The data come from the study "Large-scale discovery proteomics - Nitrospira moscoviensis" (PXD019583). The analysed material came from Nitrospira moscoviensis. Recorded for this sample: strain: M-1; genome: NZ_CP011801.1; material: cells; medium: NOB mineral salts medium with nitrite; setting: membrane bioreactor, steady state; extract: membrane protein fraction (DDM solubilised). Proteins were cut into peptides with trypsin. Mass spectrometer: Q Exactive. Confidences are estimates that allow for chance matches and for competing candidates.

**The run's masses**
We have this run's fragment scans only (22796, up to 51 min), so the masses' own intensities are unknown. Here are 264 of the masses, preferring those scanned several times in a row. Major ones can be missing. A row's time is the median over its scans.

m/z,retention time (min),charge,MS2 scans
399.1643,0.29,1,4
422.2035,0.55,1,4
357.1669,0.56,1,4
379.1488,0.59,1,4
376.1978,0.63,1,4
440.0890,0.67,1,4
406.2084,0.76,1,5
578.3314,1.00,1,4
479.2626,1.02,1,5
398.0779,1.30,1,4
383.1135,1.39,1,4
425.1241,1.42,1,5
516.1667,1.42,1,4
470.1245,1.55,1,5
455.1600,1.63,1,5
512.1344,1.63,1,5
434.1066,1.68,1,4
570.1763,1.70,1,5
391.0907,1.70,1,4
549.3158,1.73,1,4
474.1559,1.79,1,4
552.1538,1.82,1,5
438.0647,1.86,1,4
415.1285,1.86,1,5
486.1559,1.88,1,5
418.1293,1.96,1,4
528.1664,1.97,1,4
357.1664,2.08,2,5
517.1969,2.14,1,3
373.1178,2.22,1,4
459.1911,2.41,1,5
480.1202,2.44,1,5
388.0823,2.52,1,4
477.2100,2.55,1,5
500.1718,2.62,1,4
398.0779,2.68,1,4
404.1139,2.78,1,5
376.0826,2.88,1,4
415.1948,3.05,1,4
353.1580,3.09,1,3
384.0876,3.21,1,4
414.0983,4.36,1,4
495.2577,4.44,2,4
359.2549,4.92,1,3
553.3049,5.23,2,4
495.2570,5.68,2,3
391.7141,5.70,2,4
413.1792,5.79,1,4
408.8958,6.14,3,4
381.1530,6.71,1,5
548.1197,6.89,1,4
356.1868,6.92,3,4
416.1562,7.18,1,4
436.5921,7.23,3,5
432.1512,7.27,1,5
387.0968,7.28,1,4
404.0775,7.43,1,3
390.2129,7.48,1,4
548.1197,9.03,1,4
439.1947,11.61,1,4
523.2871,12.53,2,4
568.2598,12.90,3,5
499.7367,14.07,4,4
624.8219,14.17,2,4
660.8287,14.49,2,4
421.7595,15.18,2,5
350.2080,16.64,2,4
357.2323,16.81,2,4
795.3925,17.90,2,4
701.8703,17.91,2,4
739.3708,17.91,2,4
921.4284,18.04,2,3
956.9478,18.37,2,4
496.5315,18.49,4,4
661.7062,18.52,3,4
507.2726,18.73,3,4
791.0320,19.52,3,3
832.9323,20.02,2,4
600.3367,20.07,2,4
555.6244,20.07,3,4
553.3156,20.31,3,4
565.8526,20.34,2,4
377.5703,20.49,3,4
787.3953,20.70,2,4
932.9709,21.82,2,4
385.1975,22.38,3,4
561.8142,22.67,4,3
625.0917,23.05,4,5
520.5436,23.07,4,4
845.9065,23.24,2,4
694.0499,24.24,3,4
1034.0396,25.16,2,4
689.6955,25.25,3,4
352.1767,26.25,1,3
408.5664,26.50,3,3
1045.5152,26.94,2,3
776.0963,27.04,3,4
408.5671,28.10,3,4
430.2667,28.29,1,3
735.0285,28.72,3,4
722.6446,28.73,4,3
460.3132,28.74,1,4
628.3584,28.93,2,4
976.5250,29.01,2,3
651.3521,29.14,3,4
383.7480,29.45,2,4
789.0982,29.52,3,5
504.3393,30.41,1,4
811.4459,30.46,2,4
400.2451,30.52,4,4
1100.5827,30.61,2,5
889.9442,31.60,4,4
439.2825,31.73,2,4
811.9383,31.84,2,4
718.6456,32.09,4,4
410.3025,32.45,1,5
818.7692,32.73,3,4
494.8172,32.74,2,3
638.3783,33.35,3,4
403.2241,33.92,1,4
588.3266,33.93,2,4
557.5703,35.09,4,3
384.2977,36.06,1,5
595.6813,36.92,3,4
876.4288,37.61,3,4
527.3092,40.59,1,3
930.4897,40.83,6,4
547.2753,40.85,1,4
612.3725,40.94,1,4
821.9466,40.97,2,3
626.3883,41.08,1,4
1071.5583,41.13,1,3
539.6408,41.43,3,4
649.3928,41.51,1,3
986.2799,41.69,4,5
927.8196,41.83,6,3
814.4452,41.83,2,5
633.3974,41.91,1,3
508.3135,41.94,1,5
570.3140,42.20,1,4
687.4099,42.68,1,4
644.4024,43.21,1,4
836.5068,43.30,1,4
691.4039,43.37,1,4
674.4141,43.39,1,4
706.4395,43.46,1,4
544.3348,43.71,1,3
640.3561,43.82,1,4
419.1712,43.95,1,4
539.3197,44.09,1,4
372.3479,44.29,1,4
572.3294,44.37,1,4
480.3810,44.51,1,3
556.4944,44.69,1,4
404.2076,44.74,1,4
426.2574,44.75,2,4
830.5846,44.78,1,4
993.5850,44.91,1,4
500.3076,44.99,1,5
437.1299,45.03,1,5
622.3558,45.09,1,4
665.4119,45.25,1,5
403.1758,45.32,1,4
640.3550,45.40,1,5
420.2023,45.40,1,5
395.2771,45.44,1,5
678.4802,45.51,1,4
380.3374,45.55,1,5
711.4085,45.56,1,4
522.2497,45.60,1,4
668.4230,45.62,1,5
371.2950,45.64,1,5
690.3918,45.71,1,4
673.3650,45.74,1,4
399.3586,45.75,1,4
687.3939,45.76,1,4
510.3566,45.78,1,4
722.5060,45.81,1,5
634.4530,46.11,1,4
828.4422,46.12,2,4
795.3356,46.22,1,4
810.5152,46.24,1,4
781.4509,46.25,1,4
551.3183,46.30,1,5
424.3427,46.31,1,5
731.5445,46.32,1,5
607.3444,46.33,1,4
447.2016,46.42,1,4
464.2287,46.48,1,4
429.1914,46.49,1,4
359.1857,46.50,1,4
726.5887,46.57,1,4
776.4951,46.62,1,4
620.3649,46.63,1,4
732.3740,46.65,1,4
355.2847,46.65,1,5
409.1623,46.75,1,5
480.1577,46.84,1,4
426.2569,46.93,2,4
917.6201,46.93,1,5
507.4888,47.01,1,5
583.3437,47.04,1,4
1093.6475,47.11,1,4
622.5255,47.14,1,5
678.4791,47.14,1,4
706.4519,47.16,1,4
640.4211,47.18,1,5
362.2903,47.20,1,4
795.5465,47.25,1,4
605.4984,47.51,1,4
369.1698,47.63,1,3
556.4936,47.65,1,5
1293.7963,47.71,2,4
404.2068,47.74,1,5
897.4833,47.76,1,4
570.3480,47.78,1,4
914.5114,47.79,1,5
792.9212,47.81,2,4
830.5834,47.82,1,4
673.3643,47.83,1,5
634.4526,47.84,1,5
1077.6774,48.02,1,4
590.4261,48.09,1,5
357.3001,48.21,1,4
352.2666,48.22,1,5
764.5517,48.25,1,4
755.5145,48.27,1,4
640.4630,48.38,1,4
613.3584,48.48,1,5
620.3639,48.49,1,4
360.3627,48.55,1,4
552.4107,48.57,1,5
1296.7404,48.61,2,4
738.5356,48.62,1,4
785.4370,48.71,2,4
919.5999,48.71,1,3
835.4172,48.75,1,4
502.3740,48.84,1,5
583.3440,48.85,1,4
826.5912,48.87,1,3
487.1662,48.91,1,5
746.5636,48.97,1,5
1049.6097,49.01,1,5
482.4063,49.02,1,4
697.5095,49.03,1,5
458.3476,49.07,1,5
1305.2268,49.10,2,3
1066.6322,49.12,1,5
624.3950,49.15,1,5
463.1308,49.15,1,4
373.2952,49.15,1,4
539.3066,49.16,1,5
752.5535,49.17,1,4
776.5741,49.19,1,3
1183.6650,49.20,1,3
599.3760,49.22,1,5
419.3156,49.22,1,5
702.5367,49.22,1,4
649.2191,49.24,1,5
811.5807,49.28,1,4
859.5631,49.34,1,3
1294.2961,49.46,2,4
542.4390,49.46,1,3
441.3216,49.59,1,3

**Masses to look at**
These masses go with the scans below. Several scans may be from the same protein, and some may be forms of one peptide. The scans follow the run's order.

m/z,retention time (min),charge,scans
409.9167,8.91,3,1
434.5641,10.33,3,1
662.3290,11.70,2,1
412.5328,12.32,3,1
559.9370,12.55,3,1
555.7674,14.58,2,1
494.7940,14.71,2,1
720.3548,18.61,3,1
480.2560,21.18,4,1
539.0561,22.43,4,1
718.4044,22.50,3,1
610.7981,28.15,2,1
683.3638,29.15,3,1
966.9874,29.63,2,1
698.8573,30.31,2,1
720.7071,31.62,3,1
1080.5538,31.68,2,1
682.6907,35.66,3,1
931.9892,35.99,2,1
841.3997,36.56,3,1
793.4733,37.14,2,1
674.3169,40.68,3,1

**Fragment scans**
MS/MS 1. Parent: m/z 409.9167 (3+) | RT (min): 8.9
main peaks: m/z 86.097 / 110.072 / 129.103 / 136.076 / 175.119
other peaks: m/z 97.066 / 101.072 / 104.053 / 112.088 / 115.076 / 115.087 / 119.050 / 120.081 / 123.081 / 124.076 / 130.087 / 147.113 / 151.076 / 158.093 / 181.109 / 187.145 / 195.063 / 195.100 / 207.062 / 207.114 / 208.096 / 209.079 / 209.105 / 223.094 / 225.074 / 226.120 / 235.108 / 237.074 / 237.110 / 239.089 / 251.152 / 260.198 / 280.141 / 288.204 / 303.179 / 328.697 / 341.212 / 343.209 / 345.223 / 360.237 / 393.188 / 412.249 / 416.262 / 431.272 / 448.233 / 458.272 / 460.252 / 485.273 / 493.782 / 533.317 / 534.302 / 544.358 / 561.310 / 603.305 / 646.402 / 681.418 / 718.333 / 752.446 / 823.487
Fragment assignments: {"y(1) +K": 147.11, "y(3) +GR": 360.24, "y(4) +A": 431.27, "y(5) +L": 544.36, "y(6) +H": 681.42, "y(6)(2+)": 341.21, "y(8) +AA": 823.49, "y(8)(2+)": 412.25, "y(9)(2+) +Y": 493.78, "y(1)-H2O": 129.10, "y(1)-NH3": 130.09, "y(3)-NH3": 343.21, "y(9)-NH3(2+)": 485.27, "int AAH": 280.14, "imm L/I": 86.10, "imm H": 110.07, "imm R-NH3": 112.09, "imm Y": 136.08}
Best candidate: LKYAAHLAGRK, probability 99%

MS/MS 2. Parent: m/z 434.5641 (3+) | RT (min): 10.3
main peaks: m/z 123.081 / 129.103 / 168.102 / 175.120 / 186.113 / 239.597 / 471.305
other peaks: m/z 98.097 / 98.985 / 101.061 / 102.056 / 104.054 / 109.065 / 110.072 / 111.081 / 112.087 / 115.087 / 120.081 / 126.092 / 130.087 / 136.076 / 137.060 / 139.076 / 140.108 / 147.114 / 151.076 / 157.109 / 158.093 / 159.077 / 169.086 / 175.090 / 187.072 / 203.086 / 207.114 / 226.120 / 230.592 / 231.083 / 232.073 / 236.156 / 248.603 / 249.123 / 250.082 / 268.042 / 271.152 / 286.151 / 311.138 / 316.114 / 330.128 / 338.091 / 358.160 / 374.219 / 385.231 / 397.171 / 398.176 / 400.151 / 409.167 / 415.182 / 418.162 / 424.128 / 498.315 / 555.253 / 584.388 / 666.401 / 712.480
Fragment assignments: {"y(1) +R": 175.12, "y(6)(2+)": 374.22, "b(2) +RE": 286.15, "b(5) +PGD": 555.25, "y(1)-H2O": 157.11, "y(1)-NH3": 158.09, "y(4)-NH3": 498.32, "imm E": 102.06, "imm M": 104.05, "imm R-NH3": 112.09}
Best candidate: REPGDMTALRR, probability 90%

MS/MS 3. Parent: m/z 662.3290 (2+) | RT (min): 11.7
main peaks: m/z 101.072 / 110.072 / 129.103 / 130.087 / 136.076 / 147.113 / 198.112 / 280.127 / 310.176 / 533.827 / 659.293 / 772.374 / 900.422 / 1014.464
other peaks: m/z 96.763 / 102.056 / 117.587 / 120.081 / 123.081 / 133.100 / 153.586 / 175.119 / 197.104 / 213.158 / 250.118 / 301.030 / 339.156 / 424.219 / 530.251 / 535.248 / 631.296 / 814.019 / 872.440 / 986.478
Fragment assignments: {"y(1) +K": 147.11, "y(2) +Y": 310.18, "y(3) +N": 424.22, "b(5)": 530.25, "b(6) +E": 659.29, "b(7) +I": 772.37, "b(8) +Q": 900.42, "b(9) +N": 1014.46, "y(1)-H2O": 129.10, "y(1)-NH3": 130.09, "y(4)-NH3": 535.25, "b(2)-NH3": 197.10, "a(6)": 631.30, "a(8)": 872.44, "a(9)": 986.48, "imm Q": 101.07, "imm E": 102.06, "imm Y": 136.08}
Best candidate: GRANMEIQNYK, probability 99%

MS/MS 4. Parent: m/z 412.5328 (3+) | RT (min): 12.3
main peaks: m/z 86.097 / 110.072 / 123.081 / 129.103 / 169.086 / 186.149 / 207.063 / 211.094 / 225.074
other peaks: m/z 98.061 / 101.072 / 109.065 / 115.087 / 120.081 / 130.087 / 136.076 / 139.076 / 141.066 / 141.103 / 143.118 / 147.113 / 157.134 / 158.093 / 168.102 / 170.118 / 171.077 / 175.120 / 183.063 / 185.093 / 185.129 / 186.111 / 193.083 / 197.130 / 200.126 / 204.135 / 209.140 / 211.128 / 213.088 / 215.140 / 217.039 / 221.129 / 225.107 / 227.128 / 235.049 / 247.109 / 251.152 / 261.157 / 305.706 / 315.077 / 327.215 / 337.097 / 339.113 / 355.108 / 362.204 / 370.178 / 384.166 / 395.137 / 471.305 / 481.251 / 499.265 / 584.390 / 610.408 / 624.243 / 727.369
Fragment assignments: {"y(1) +K": 147.11, "y(2) +G": 204.14, "y(3) +G": 261.16, "y(4) +T": 362.20, "y(5) +H": 499.27, "y(7) +DL": 727.37, "y(9)(2+) +HP": 481.25, "b(5)": 624.24, "y(1)-H2O": 129.10, "y(1)-NH3": 130.09, "b(3)-NH3": 395.14, "a(2)": 247.11, "a(3)": 384.17, "imm L/I": 86.10, "imm Q": 101.07, "imm H": 110.07, "imm Y": 136.08}
Best candidate: [Gln->pyro-Glu]-QYHPDLHTGGK, probability 99%

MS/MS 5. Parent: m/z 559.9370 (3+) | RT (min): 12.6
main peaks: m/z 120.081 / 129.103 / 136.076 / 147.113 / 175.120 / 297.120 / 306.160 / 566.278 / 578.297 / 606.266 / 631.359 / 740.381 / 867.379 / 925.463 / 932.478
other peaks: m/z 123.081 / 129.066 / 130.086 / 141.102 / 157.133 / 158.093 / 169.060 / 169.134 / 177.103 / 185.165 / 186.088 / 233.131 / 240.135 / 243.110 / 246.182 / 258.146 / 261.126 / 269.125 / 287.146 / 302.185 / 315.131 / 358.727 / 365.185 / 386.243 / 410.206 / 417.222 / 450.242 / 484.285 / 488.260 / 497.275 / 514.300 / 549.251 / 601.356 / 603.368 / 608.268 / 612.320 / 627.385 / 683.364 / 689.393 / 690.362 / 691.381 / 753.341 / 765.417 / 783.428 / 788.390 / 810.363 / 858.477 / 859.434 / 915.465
Fragment assignments: {"y(1) +R": 175.12, "y(2) +M": 306.16, "y(5) +GAD": 549.25, "y(6) +G": 606.27, "y(7) +F": 753.34, "y(8) +G": 810.36, "y(9) +G": 867.38, "b(6)": 612.32, "b(7) +A": 683.36, "b(8) +G": 740.38, "b(11) +AGG": 925.46, "y(1)-NH3": 158.09, "int GAG": 186.09, "int GAGG": 243.11, "imm F": 120.08}
Best candidate: ARQQAGAGAGGFGGADMR, probability 99%

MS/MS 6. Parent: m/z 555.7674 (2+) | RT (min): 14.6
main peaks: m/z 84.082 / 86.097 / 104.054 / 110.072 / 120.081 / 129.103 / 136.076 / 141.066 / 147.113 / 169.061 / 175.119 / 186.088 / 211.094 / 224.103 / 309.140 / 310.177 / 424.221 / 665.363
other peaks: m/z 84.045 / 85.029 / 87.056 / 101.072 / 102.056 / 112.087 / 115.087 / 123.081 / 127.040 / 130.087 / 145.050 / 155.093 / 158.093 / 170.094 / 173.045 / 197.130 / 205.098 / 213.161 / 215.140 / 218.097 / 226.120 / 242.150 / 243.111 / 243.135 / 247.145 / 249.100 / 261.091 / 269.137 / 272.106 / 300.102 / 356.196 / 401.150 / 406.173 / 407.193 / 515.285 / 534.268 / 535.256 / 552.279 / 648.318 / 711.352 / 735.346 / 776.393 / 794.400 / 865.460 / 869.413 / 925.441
Against scan 3, this peptide measures about 213.12 Da lighter. The peaks in common include scan 3's y(1), y(2) and y(3).
Fragment assignments: {"y(1) +K": 147.11, "y(2) +Y": 310.18, "y(3) +N": 424.22, "y(4) +Q": 552.28, "y(5) +I": 665.36, "y(6) +E": 794.40, "y(7) +M": 925.44, "b(2) +AN": 186.09, "y(1)-H2O": 129.10, "y(1)-NH3": 130.09, "y(3)-NH3": 407.19, "y(4)-H2O": 534.27, "y(4)-NH3": 535.26, "y(6)-H2O": 776.39, "b(2)-NH3": 169.06, "b(3)-NH3": 300.10, "a(2)": 158.09, "int IQN": 356.20, "int QNY": 406.17, "imm E-H2O": 84.05, "imm K-NH3": 84.08, "imm L/I": 86.10, "imm N": 87.06, "imm Q": 101.07, "imm E": 102.06, "imm M": 104.05, "imm Y": 136.08}
Best candidate: ANMEIQNYK, probability 99%

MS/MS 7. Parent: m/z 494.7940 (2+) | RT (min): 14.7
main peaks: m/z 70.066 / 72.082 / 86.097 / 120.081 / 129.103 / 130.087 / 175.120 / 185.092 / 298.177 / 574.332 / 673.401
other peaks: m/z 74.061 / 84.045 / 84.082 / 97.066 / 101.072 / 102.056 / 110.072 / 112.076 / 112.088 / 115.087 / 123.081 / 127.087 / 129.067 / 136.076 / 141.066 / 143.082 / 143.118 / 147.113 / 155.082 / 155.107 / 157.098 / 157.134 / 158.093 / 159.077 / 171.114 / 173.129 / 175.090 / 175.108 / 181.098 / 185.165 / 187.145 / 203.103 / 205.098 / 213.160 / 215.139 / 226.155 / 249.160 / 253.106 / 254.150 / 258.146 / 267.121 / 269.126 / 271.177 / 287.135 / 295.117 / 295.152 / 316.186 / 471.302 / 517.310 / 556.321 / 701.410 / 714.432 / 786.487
Fragment assignments: {"y(1) +R": 175.12, "y(5)": 517.31, "y(6) +G": 574.33, "y(7) +V": 673.40, "y(8) +L": 786.49, "b(2) +TT": 203.10, "b(3) +L": 316.19, "y(1)-NH3": 158.09, "y(2)-NH3": 271.18, "y(6)-H2O": 556.32, "b(2)-H2O": 185.09, "b(3)-H2O": 298.18, "a(1)": 74.06, "a(2)": 175.11, "int VG-CO": 129.10, "int GT-H2O": 141.07, "int VG": 157.10, "int GT": 159.08, "int LV-CO": 185.17, "int TL-CO": 187.15, "int LV": 213.16, "int TL": 215.14, "int GGTA": 287.14, "imm V": 72.08, "imm L/I": 86.10, "imm R-NH3": 112.09}
Best candidate: TTLVGGTAIR, probability 99%

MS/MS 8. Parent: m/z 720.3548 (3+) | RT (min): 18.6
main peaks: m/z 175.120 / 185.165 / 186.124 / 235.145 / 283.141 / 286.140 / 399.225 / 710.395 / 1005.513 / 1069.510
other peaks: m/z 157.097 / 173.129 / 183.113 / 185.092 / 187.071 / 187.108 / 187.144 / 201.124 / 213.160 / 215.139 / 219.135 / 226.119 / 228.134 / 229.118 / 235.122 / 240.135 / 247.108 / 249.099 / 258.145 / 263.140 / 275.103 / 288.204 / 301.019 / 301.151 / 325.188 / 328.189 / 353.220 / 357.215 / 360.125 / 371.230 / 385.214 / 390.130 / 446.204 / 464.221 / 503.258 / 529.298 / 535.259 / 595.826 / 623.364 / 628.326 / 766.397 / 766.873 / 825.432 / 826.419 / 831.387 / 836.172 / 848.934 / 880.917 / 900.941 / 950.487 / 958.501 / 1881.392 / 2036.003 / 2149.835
Fragment assignments: {"y(1) +R": 175.12, "y(2) +L": 288.20, "y(5) +PTH": 623.36, "y(6) +S": 710.40, "y(7) +D": 825.43, "y(9) +PM[Oxidation]": 1069.51, "y(9)(2+)": 535.26, "y(13)(2+)": 766.87, "y(14)(2+) +E": 831.39, "y(15)(2+) +V": 880.92, "b(2) +AD": 187.07, "b(3) +V": 286.14, "b(4) +I": 399.23, "y(9)-CH4SO": 1005.51, "y(9)-CH4SO(2+)": 503.26, "a(3)": 258.15, "a(4)": 371.23, "int DGK": 301.15, "int DVI": 328.19, "int PM[Oxidation]D": 360.13}
Best candidate: ADVIVEYDGKPM[Oxidation]DSPTHLR, probability 99%

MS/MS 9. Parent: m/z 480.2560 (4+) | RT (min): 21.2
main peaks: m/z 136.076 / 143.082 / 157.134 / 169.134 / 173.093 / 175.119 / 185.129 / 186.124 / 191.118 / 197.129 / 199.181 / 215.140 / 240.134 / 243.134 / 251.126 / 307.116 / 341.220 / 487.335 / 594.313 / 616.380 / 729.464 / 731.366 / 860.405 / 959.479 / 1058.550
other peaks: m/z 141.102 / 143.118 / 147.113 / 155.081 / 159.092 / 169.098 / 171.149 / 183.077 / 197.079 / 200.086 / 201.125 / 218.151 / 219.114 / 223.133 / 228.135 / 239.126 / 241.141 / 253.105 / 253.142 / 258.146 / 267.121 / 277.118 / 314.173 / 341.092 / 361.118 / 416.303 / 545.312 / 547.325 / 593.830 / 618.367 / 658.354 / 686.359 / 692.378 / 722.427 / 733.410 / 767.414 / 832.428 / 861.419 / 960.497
Fragment assignments: {"y(1) +R": 175.12, "y(5)": 594.31, "y(6) +H": 731.37, "y(7) +E": 860.41, "y(8) +V": 959.48, "y(9) +V": 1058.55, "y(10)(2+) +K": 593.83, "y(11)(2+) +E": 658.35, "y(13)(2+) +AF": 767.41, "b(2) +AA": 143.08, "int AIE": 314.17}
Best candidate: AAIEAFEKVVEHNPAHR, probability 99%

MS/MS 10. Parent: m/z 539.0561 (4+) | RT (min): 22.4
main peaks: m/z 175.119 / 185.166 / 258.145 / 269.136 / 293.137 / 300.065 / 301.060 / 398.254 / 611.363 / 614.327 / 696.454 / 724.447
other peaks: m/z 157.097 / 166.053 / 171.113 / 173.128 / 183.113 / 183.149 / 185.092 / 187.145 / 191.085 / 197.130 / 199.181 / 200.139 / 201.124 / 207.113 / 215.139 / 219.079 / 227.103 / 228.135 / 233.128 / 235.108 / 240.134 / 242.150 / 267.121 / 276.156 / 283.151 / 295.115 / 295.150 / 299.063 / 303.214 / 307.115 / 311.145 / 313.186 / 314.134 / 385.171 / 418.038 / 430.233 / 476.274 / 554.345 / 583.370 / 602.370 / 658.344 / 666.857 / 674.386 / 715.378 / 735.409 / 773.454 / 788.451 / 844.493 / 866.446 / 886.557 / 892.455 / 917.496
Fragment assignments: {"y(2) +EK": 276.16, "y(4) +SL": 476.27, "y(7) +AQI": 788.45, "y(8) +E": 917.50, "y(12)(2+)": 666.86, "y(13)(2+) +P": 715.38, "b(3) +RLQ": 398.25, "b(5) +VG": 554.35, "b(6) +G": 611.36, "b(7) +L": 724.45, "y(2)-H2O": 258.15, "y(11)-H2O(2+)": 614.33, "y(12)-NH3(2+)": 658.34, "a(6)": 583.37, "a(7)": 696.45, "int GGL": 228.14, "int AQI": 313.19, "int PSE": 314.13, "int PSEA": 385.17}
Best candidate: RLQVGGLPSEAKEAQISLEK, probability 90%

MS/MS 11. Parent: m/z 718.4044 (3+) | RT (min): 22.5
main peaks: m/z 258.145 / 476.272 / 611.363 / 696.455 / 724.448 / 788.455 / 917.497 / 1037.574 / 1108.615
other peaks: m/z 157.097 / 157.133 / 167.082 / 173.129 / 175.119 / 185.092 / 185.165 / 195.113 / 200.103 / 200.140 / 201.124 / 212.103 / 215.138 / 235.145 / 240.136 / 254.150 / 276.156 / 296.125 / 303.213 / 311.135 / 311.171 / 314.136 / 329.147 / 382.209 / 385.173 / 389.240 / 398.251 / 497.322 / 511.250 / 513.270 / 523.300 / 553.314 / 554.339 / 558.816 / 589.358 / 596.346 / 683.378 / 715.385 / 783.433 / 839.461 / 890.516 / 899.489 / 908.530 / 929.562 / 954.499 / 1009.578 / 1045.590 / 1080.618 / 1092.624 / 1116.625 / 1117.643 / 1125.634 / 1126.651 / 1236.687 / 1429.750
Same neutral mass as scan 10, at another charge and at about the same time. Shared peaks include scan 10's b(5), b(6), b(7), y(2), y(4), y(7), y(8) and y(13)(2+).
Fragment assignments: {"y(2) +EK": 276.16, "y(3) +L": 389.24, "y(4) +S": 476.27, "y(5) +I": 589.36, "y(7) +AQ": 788.46, "y(8) +E": 917.50, "y(9) +K": 1045.59, "y(9)(2+)": 523.30, "y(10) +A": 1116.63, "y(10)(2+)": 558.82, "y(13) +PSE": 1429.75, "y(13)(2+)": 715.39, "b(3) +RLQ": 398.25, "b(4) +V": 497.32, "b(5) +G": 554.34, "b(6) +G": 611.36, "b(7) +L": 724.45, "b(9) +PS": 908.53, "b(10) +E": 1037.57, "b(11) +A": 1108.62, "b(13)(2+) +KE": 683.38, "b(16)(2+) +AQI": 839.46, "y(2)-H2O": 258.15, "y(8)-H2O": 899.49, "b(9)-H2O": 890.52, "a(7)": 696.46, "a(10)": 1009.58, "a(11)": 1080.62, "int VG": 157.10, "int PS-H2O": 167.08, "int IS-CO": 173.13, "int PS": 185.09, "int AQ": 200.10, "int AK": 200.14, "int IS": 201.12, "int PSE-H2O": 296.13, "int EAQ-H2O": 311.14, "int PSE": 314.14, "int EAQ": 329.15, "int PSEA": 385.17, "int PSEAK": 513.27}
Best candidate: RLQVGGLPSEAKEAQISLEK, probability 99%

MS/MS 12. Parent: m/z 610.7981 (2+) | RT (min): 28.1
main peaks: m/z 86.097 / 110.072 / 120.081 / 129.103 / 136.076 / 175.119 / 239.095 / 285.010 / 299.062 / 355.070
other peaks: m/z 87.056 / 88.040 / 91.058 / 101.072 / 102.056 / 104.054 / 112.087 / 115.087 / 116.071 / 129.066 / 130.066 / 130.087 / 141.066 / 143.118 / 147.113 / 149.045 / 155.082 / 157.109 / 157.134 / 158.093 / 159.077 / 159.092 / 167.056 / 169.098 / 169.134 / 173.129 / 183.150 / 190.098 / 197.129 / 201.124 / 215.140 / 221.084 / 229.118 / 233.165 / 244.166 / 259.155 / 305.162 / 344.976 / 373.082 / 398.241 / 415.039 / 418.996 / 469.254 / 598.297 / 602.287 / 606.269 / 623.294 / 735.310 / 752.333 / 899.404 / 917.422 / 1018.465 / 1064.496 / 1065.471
Fragment assignments: {"y(1) +R": 175.12, "y(3) +FF": 469.25, "y(4) +E": 598.30, "y(7) +FGD": 917.42, "y(8) +F": 1064.50, "b(5)": 623.29, "b(6) +E": 752.33, "b(7) +F": 899.40, "y(1)-H2O": 157.11, "y(1)-NH3": 158.09, "y(2)-NH3": 305.16, "b(5)-NH3": 606.27, "b(6)-NH3": 735.31, "prec-NH3(2+)": 602.29, "imm D": 88.04, "imm E": 102.06, "imm R-NH3": 112.09, "imm F": 120.08}
Best candidate: RFFGDEFFR, probability 99%

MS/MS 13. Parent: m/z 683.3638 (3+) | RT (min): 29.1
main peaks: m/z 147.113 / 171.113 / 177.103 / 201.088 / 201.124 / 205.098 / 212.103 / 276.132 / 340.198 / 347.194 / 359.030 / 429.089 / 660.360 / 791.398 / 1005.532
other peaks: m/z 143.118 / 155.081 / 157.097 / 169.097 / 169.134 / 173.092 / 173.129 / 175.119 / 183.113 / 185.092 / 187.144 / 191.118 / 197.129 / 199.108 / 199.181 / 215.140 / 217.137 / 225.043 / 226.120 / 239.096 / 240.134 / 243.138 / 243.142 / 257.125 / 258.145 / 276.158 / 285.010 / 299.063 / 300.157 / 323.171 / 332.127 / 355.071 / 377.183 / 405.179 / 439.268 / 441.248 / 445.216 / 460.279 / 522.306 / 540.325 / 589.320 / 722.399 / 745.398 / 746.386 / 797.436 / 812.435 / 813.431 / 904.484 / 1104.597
Fragment assignments: {"y(1) +K": 147.11, "y(2) +E": 276.16, "y(3) +A": 347.19, "y(4) +I": 460.28, "y(5) +E": 589.32, "y(6) +A": 660.36, "y(7) +M": 791.40, "y(8) +I": 904.48, "y(9) +T": 1005.53, "y(10) +V": 1104.60, "y(13)(2+) +PNK": 722.40, "b(2) +GF": 205.10, "b(3) +A": 276.13, "b(4) +E": 405.18, "y(2)-H2O": 258.15, "a(2)": 177.10, "a(4)": 377.18, "int AEV": 300.16, "int MAE": 332.13, "int PNK": 340.20, "int PNKV": 439.27, "int TPNK": 441.25, "int IMAE": 445.22}
Best candidate: GFAEVTPNKVTIMAEIAEK, probability 99%

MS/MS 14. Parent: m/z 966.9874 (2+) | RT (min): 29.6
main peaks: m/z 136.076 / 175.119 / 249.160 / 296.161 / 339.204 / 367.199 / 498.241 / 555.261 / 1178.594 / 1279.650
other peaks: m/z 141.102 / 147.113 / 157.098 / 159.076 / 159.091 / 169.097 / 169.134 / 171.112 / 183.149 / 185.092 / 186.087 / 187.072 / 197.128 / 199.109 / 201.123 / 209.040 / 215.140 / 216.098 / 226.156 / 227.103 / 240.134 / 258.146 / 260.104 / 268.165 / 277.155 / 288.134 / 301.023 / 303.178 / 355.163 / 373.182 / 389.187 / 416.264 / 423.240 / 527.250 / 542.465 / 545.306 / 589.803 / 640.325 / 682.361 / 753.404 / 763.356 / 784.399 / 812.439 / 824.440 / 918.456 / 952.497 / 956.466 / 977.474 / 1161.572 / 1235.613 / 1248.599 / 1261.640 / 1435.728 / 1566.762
Fragment assignments: {"y(1) +R": 175.12, "y(2) +Q": 303.18, "y(3) +I": 416.26, "y(4) +E": 545.31, "y(5) +H": 682.36, "y(6) +A": 753.40, "y(7) +A": 824.44, "y(8) +Q": 952.50, "y(10) +PE": 1178.59, "y(10)(2+)": 589.80, "y(11) +T": 1279.65, "y(11)(2+)": 640.33, "y(13) +GV": 1435.73, "y(14) +M": 1566.76, "b(3) +[Gln->pyro-Glu]-QIA": 296.16, "b(4) +A": 367.20, "b(5) +M": 498.24, "b(6) +G": 555.26, "y(10)-NH3": 1161.57, "y(11)-H2O": 1261.64, "a(2)": 197.13, "a(3)": 268.17, "a(4)": 339.20, "int GV": 157.10, "int TP-CO": 171.11, "int TP": 199.11, "int VT": 201.12, "int PE": 227.10, "int GVT-H2O": 240.13, "int GVT": 258.15, "int PEQ": 355.16, "int MGVT": 389.19}
Best candidate: [Gln->pyro-Glu]-QIAAMGVTPEQAAHEIQR, probability 99%

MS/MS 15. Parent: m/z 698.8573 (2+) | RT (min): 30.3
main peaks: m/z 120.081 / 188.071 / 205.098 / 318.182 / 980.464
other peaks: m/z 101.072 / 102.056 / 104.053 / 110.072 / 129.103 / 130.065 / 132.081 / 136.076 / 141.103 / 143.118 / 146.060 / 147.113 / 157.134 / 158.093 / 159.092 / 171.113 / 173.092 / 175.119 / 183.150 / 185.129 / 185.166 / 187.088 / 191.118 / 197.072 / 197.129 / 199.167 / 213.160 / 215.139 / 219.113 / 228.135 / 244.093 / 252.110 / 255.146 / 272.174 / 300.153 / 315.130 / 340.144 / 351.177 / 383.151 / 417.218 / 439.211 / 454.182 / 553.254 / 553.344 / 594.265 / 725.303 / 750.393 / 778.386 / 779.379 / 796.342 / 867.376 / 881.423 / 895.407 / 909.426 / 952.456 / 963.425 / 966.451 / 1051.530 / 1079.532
Fragment assignments: {"y(1) +W": 205.10, "y(2) +L": 318.18, "b(2) +IA": 185.13, "b(3) +D": 300.15, "b(7)": 778.39, "b(8) +M": 909.43, "b(9) +A": 980.46, "b(10) +V": 1079.53, "y(1)-H2O": 187.09, "a(2)": 157.13, "a(7)": 750.39, "int ADQ": 315.13, "int HMA": 340.14, "int VNH": 351.18, "int NHM": 383.15, "int HMAV": 439.21, "imm Q": 101.07, "imm M": 104.05, "imm H": 110.07, "imm W": 159.09}
Best candidate: IADQVNHMAVLW, probability 99%

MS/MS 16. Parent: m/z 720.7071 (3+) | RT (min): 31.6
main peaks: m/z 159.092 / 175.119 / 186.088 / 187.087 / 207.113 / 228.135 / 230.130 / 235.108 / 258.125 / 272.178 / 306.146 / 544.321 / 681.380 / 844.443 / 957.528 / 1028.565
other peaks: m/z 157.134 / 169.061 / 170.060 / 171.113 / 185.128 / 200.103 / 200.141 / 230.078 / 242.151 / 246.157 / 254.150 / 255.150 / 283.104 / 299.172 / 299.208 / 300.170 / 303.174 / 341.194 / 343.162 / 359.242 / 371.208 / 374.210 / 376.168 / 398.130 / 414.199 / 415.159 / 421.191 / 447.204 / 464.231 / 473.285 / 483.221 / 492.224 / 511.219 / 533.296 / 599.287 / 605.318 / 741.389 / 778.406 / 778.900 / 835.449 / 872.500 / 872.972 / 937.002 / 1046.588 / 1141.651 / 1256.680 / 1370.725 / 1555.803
Fragment assignments: {"y(1) +R": 175.12, "y(2) +A": 246.16, "y(3) +L": 359.24, "y(4) +N": 473.29, "y(5) +A": 544.32, "y(6) +H": 681.38, "y(6)(2+)": 341.19, "y(7) +Y": 844.44, "y(8) +L": 957.53, "y(9) +A": 1028.57, "y(10) +L": 1141.65, "y(11) +D": 1256.68, "y(12) +N": 1370.73, "y(14) +GQ": 1555.80, "y(14)(2+)": 778.41, "b(2) +AY": 235.11, "b(3) +A": 306.15, "b(4) +W": 492.22, "a(2)": 207.11, "a(4)": 464.23, "int LA-CO": 157.13, "int LG": 171.11, "int LA": 185.13, "int GQ": 186.09, "int NL-CO": 200.14, "int NL": 228.14, "int ND": 230.08, "int AW-CO": 230.13, "int AW": 258.13, "int WL-CO": 272.18, "int LGQ": 299.17, "int WL": 300.17, "int NDL": 343.16, "int AWL": 371.21, "int NDLA": 414.20, "int GQND": 415.16, "int YAW": 421.19, "imm W": 159.09}
Best candidate: AYAWLGQNDLALYHANLAR, probability 99%

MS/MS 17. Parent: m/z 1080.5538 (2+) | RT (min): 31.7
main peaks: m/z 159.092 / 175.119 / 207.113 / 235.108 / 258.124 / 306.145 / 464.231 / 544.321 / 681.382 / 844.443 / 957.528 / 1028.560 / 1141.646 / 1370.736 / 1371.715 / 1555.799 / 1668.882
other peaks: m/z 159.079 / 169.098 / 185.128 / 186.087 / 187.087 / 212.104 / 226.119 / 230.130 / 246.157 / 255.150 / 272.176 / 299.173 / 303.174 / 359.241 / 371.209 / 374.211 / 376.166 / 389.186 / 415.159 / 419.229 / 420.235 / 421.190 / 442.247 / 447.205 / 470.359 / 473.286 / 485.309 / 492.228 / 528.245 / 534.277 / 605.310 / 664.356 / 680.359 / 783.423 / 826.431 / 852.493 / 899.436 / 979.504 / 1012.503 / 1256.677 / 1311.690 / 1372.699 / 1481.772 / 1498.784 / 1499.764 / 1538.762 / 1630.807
The same neutral mass as scan 16, in a different charge state and at about the same time. Shared peaks include scan 16's y(5), y(6), y(7), y(8), y(9), y(10), y(11) and y(14).
Fragment assignments: {"y(1) +R": 175.12, "y(2) +A": 246.16, "y(3) +L": 359.24, "y(4) +N": 473.29, "y(5) +A": 544.32, "y(6) +H": 681.38, "y(7) +Y": 844.44, "y(8) +L": 957.53, "y(9) +A": 1028.56, "y(10) +L": 1141.65, "y(11) +D": 1256.68, "y(13) +QN": 1498.78, "y(14) +G": 1555.80, "y(15) +L": 1668.88, "b(2) +AY": 235.11, "b(3) +A": 306.15, "b(4) +W": 492.23, "b(5) +L": 605.31, "y(6)-NH3": 664.36, "y(14)-NH3": 1538.76, "y(15)-NH3(2+)": 826.43, "a(2)": 207.11, "a(4)": 464.23, "int LA": 185.13, "int GQ": 186.09, "int AW-CO": 230.13, "int AW": 258.12, "int LGQ": 299.17, "int AWL": 371.21, "int GQND": 415.16, "int YAW": 421.19, "imm W": 159.09}
Best candidate: AYAWLGQNDLALYHANLAR, probability 99%

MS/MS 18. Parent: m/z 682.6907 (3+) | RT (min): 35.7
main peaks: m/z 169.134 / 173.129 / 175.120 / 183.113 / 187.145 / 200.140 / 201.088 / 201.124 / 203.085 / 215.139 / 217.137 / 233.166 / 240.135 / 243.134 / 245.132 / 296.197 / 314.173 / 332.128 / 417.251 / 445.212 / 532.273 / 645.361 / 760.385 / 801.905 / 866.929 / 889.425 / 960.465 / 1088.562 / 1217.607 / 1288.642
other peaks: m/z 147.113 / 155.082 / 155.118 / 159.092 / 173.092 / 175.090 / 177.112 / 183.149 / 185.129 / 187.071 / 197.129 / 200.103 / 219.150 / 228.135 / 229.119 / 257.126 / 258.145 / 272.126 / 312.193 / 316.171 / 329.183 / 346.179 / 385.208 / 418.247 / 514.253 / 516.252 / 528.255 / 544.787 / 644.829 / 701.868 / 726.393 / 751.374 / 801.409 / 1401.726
Fragment assignments: {"y(1) +R": 175.12, "y(3) +IE": 417.25, "y(4) +D": 532.27, "y(5) +I": 645.36, "y(6) +D": 760.39, "y(7) +E": 889.43, "y(8) +A": 960.47, "y(9) +K": 1088.56, "y(9)(2+)": 544.79, "y(10) +E": 1217.61, "y(11) +A": 1288.64, "y(11)(2+)": 644.83, "y(12) +I": 1401.73, "y(14)(2+) +AE": 801.41, "y(15)(2+) +M": 866.93, "b(2) +VT": 201.12, "b(2)-H2O": 183.11, "b(3)-H2O": 296.20, "a(2)": 173.13, "int AE-CO": 173.09, "int MA-CO": 175.09, "int IA": 185.13, "int TI-CO": 187.15, "int TI-H2O": 197.13, "int KA": 200.14, "int AE": 201.09, "int MA": 203.09, "int TI": 215.14, "int IM-CO": 217.14, "int DI": 229.12, "int EK-H2O": 240.14, "int EI": 243.13, "int IM": 245.13, "int EK": 258.15, "int AEI": 314.17, "int IMA": 316.17, "int AEK": 329.18, "int MAE": 332.13, "int TIM": 346.18, "int AEIA": 385.21, "int IMAE": 445.21, "y(14)(2+) iso1": 801.91}
Best candidate: VTIMAEIAEKAEDIDIER, probability 99%

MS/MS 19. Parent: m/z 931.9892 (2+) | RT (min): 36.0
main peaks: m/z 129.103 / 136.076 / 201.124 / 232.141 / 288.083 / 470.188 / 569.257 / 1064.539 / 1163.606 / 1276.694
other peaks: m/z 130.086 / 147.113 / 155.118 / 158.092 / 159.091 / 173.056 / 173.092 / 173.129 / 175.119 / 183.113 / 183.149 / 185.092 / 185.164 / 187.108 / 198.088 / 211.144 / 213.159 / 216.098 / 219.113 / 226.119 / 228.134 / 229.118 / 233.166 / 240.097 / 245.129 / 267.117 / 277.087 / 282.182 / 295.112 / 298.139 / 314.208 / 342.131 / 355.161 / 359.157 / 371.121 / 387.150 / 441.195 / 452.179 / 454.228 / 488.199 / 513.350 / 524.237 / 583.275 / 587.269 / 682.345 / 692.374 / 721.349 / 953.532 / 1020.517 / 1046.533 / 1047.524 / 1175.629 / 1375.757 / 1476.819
Fragment assignments: {"y(1) +R": 175.12, "y(2) +G": 232.14, "y(7)": 721.35, "y(10) +PFV": 1064.54, "y(11) +V": 1163.61, "y(12) +I": 1276.69, "y(13) +V": 1375.76, "y(14) +T": 1476.82, "b(2) +DG": 173.06, "b(3) +D": 288.08, "b(4) +V": 387.15, "b(5) +T": 488.20, "b(6) +V": 587.27, "y(1)-NH3": 158.09, "y(10)-H2O": 1046.53, "b(5)-H2O": 470.19, "b(6)-H2O": 569.26, "b(7)-H2O": 682.35, "a(4)": 359.16, "int TA": 173.09, "int VT-CO": 173.13, "int VT-H2O": 183.11, "int VI-CO": 185.16, "int VT": 201.12, "int VI": 213.16, "int PF": 245.13, "int TVI": 314.21}
Best candidate: DGDVTVIVPFVTATTDGR, probability 90%

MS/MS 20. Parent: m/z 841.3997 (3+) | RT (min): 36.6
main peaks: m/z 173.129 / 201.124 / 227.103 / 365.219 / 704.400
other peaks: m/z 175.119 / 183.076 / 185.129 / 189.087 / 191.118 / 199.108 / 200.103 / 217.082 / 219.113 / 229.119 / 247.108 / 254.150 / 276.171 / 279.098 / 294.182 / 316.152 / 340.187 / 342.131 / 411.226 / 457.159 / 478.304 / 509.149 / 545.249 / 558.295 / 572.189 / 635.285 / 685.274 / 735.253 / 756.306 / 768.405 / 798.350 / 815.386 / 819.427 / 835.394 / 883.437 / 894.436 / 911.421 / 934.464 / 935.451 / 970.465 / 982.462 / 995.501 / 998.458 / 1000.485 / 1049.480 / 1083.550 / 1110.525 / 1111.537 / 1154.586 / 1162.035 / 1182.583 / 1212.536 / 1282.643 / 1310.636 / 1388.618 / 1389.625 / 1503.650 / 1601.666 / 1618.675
Fragment assignments: {"y(2) +FK": 294.18, "y(3) +A": 365.22, "y(4) +I": 478.30, "y(6) +PE": 704.40, "y(7) +D": 819.43, "y(9) +DD": 1049.48, "y(10) +Y": 1212.54, "b(2) +SI": 201.12, "b(3) +D": 316.15, "b(7)": 835.39, "b(8) +Y": 998.46, "b(9) +L": 1111.54, "b(10) +A": 1182.58, "b(11) +Q": 1310.64, "y(2)-H2O": 276.17, "a(2)": 173.13, "a(8)": 970.47, "a(9)": 1083.55, "a(10)": 1154.59, "a(11)": 1282.64, "int LA": 185.13, "int DT-CO": 189.09, "int AF-CO": 191.12, "int PE-CO": 199.11, "int AQ": 200.10, "int DT": 217.08, "int AF": 219.11, "int PE": 227.10, "int ID": 229.12, "int YD": 279.10, "int PEI": 340.19, "int DPE": 342.13, "int PEIA": 411.23, "int DDPE": 457.16, "int YDDD": 509.15, "int PEIAF": 558.30}
Best candidate: SIDTFDRYLAQYDDDPEIAFK, probability 99%

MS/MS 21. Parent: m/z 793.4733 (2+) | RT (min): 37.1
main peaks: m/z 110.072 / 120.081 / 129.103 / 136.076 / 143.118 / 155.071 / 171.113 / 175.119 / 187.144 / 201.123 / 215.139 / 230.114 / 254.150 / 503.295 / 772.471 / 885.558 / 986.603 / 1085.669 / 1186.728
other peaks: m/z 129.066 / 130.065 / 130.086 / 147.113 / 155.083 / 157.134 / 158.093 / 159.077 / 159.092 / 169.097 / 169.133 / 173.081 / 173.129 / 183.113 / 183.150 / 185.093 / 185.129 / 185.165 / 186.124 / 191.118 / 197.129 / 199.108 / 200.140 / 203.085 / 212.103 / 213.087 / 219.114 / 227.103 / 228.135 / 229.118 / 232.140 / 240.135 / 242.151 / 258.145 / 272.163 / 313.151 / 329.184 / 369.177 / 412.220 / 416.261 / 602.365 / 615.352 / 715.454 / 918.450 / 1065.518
Fragment assignments: {"y(1) +R": 175.12, "y(2) +G": 232.14, "y(4) +AL": 416.26, "y(5) +S": 503.30, "y(6) +V": 602.37, "y(7) +I": 715.45, "y(8) +G": 772.47, "y(9) +L": 885.56, "y(10) +T": 986.60, "y(11) +V": 1085.67, "y(12) +T": 1186.73, "b(2) +GL": 171.11, "b(3) +T": 272.16, "y(1)-NH3": 158.09, "b(3)-H2O": 254.15, "a(2)": 143.12, "int VSA-H2O": 240.14, "int ALG": 242.15, "int VSA": 258.15, "int QTV": 329.18}
Best candidate: GLTQTVTLGIVSALGR, probability 99%

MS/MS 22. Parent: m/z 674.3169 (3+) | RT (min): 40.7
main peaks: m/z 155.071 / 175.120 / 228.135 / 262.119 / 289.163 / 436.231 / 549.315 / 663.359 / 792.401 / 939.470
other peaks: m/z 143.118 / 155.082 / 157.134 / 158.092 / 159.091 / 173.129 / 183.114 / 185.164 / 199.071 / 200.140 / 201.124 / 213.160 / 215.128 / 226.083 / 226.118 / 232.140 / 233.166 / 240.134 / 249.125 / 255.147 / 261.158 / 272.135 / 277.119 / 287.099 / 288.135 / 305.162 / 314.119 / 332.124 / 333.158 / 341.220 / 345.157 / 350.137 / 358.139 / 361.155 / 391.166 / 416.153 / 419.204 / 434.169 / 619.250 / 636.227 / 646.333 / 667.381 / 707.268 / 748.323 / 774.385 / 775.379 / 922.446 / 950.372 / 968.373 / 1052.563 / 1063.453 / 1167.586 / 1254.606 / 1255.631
Fragment assignments: {"y(1) +R": 175.12, "y(2) +G": 232.14, "y(3) +G": 289.16, "y(4) +F": 436.23, "y(5) +L": 549.32, "y(6) +N": 663.36, "y(7) +E": 792.40, "y(8) +F": 939.47, "y(9) +I": 1052.56, "y(10) +D": 1167.59, "y(11) +S": 1254.61, "b(3) +GGF": 262.12, "b(4) +A": 333.16, "b(8)": 619.25, "b(11) +FSD": 968.37, "y(1)-NH3": 158.09, "y(3)-NH3": 272.14, "y(4)-NH3": 419.20, "y(6)-NH3": 646.33, "y(7)-H2O": 774.39, "y(7)-NH3": 775.38, "y(8)-NH3": 922.45, "b(11)-H2O": 950.37, "b(12)-H2O": 1063.45, "a(4)": 305.16, "int NL-CO": 200.14, "int NL": 228.14, "int IF-CO": 233.17, "int FE-CO": 249.13, "int IF": 261.16, "int FE": 277.12, "int GGGD": 287.10, "int DFS-H2O": 332.12, "int DFS": 350.14}
Best candidate: GGFAGGGDFSDIFENLFGGR isolated at M+1, probability 99%

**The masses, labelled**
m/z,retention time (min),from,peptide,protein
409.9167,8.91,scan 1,LKYAAHLAGRK,Uncharacterized protein (A0A0K2G9A6)
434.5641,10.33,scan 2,REPGDMTALRR,Uncharacterized protein (A0A0K2G9A6)
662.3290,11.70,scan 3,GRANMEIQNYK,Uncharacterized protein (A0A0K2G9A6)
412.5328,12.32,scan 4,[Gln->pyro-Glu]-QYHPDLHTGGK,dnaJ
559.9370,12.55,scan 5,ARQQAGAGAGGFGGADMR,dnaJ
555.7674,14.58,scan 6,ANMEIQNYK,Uncharacterized protein (A0A0K2G9A6)
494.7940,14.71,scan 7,TTLVGGTAIR,Uncharacterized protein (A0A0K2G909)
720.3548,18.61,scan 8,ADVIVEYDGKPM[Oxidation]DSPTHLR,Putative periplasmic serine endoprotease DegP-like (A0A0K2GG75)
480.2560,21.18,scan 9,AAIEAFEKVVEHNPAHR,Uncharacterized protein (A0A0K2G9A6)
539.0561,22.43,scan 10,RLQVGGLPSEAKEAQISLEK,atpC
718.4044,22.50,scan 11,RLQVGGLPSEAKEAQISLEK,atpC
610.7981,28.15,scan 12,RFFGDEFFR,Putative periplasmic serine endoprotease DegP-like (A0A0K2GG75)
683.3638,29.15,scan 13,GFAEVTPNKVTIMAEIAEK,atpC
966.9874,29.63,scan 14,[Gln->pyro-Glu]-QIAAMGVTPEQAAHEIQR,Putative helicase (A0A0K2GGT4)
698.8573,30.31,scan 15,IADQVNHMAVLW,atpC
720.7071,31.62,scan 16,AYAWLGQNDLALYHANLAR,Uncharacterized protein (A0A0K2G9A6)
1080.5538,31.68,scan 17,AYAWLGQNDLALYHANLAR,Uncharacterized protein (A0A0K2G9A6)
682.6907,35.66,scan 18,VTIMAEIAEKAEDIDIER,atpC
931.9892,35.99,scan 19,DGDVTVIVPFVTATTDGR,Uncharacterized protein (A0A0K2G909)
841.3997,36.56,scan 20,SIDTFDRYLAQYDDDPEIAFK,Uncharacterized protein (A0A0K2G9A6)
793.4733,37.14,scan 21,GLTQTVTLGIVSALGR,Putative periplasmic serine endoprotease DegP-like (A0A0K2GG75)
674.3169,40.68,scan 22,GGFAGGGDFSDIFENLFGGR isolated at M+1,dnaJ

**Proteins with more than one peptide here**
- Scans 1, 2, 3, 6, 9, 16, 17 and 20: 7 peptides of Uncharacterized protein (NITMOv2_1002, A0A0K2G9A6). These scans cover residues 35-62, 81-101, 136-146, 176-194 and 199-209 of its 526 residues.
- Scans 4, 5 and 22: 3 peptides of Chaperone protein DnaJ (dnaJ, A0A0K2GHP4). These scans cover residues 33-43 and 86-123 of its 345 residues.
- Scans 7 and 19: 2 peptides of Uncharacterized protein (NITMOv2_1019, A0A0K2G909). These scans cover residues 61-88 of its 298 residues.
- Scans 8, 12 and 21: 3 peptides of Putative periplasmic serine endoprotease DegP-like (NITMOv2_3472, A0A0K2GG75). These scans cover residues 111-119, 216-231 and 350-368 of its 513 residues.
- Scans 10, 11, 13, 15 and 18: 4 peptides of ATP synthase epsilon chain (atpC, A0A0K2G708). These scans cover residues 55-93 and 104-123 of its 141 residues.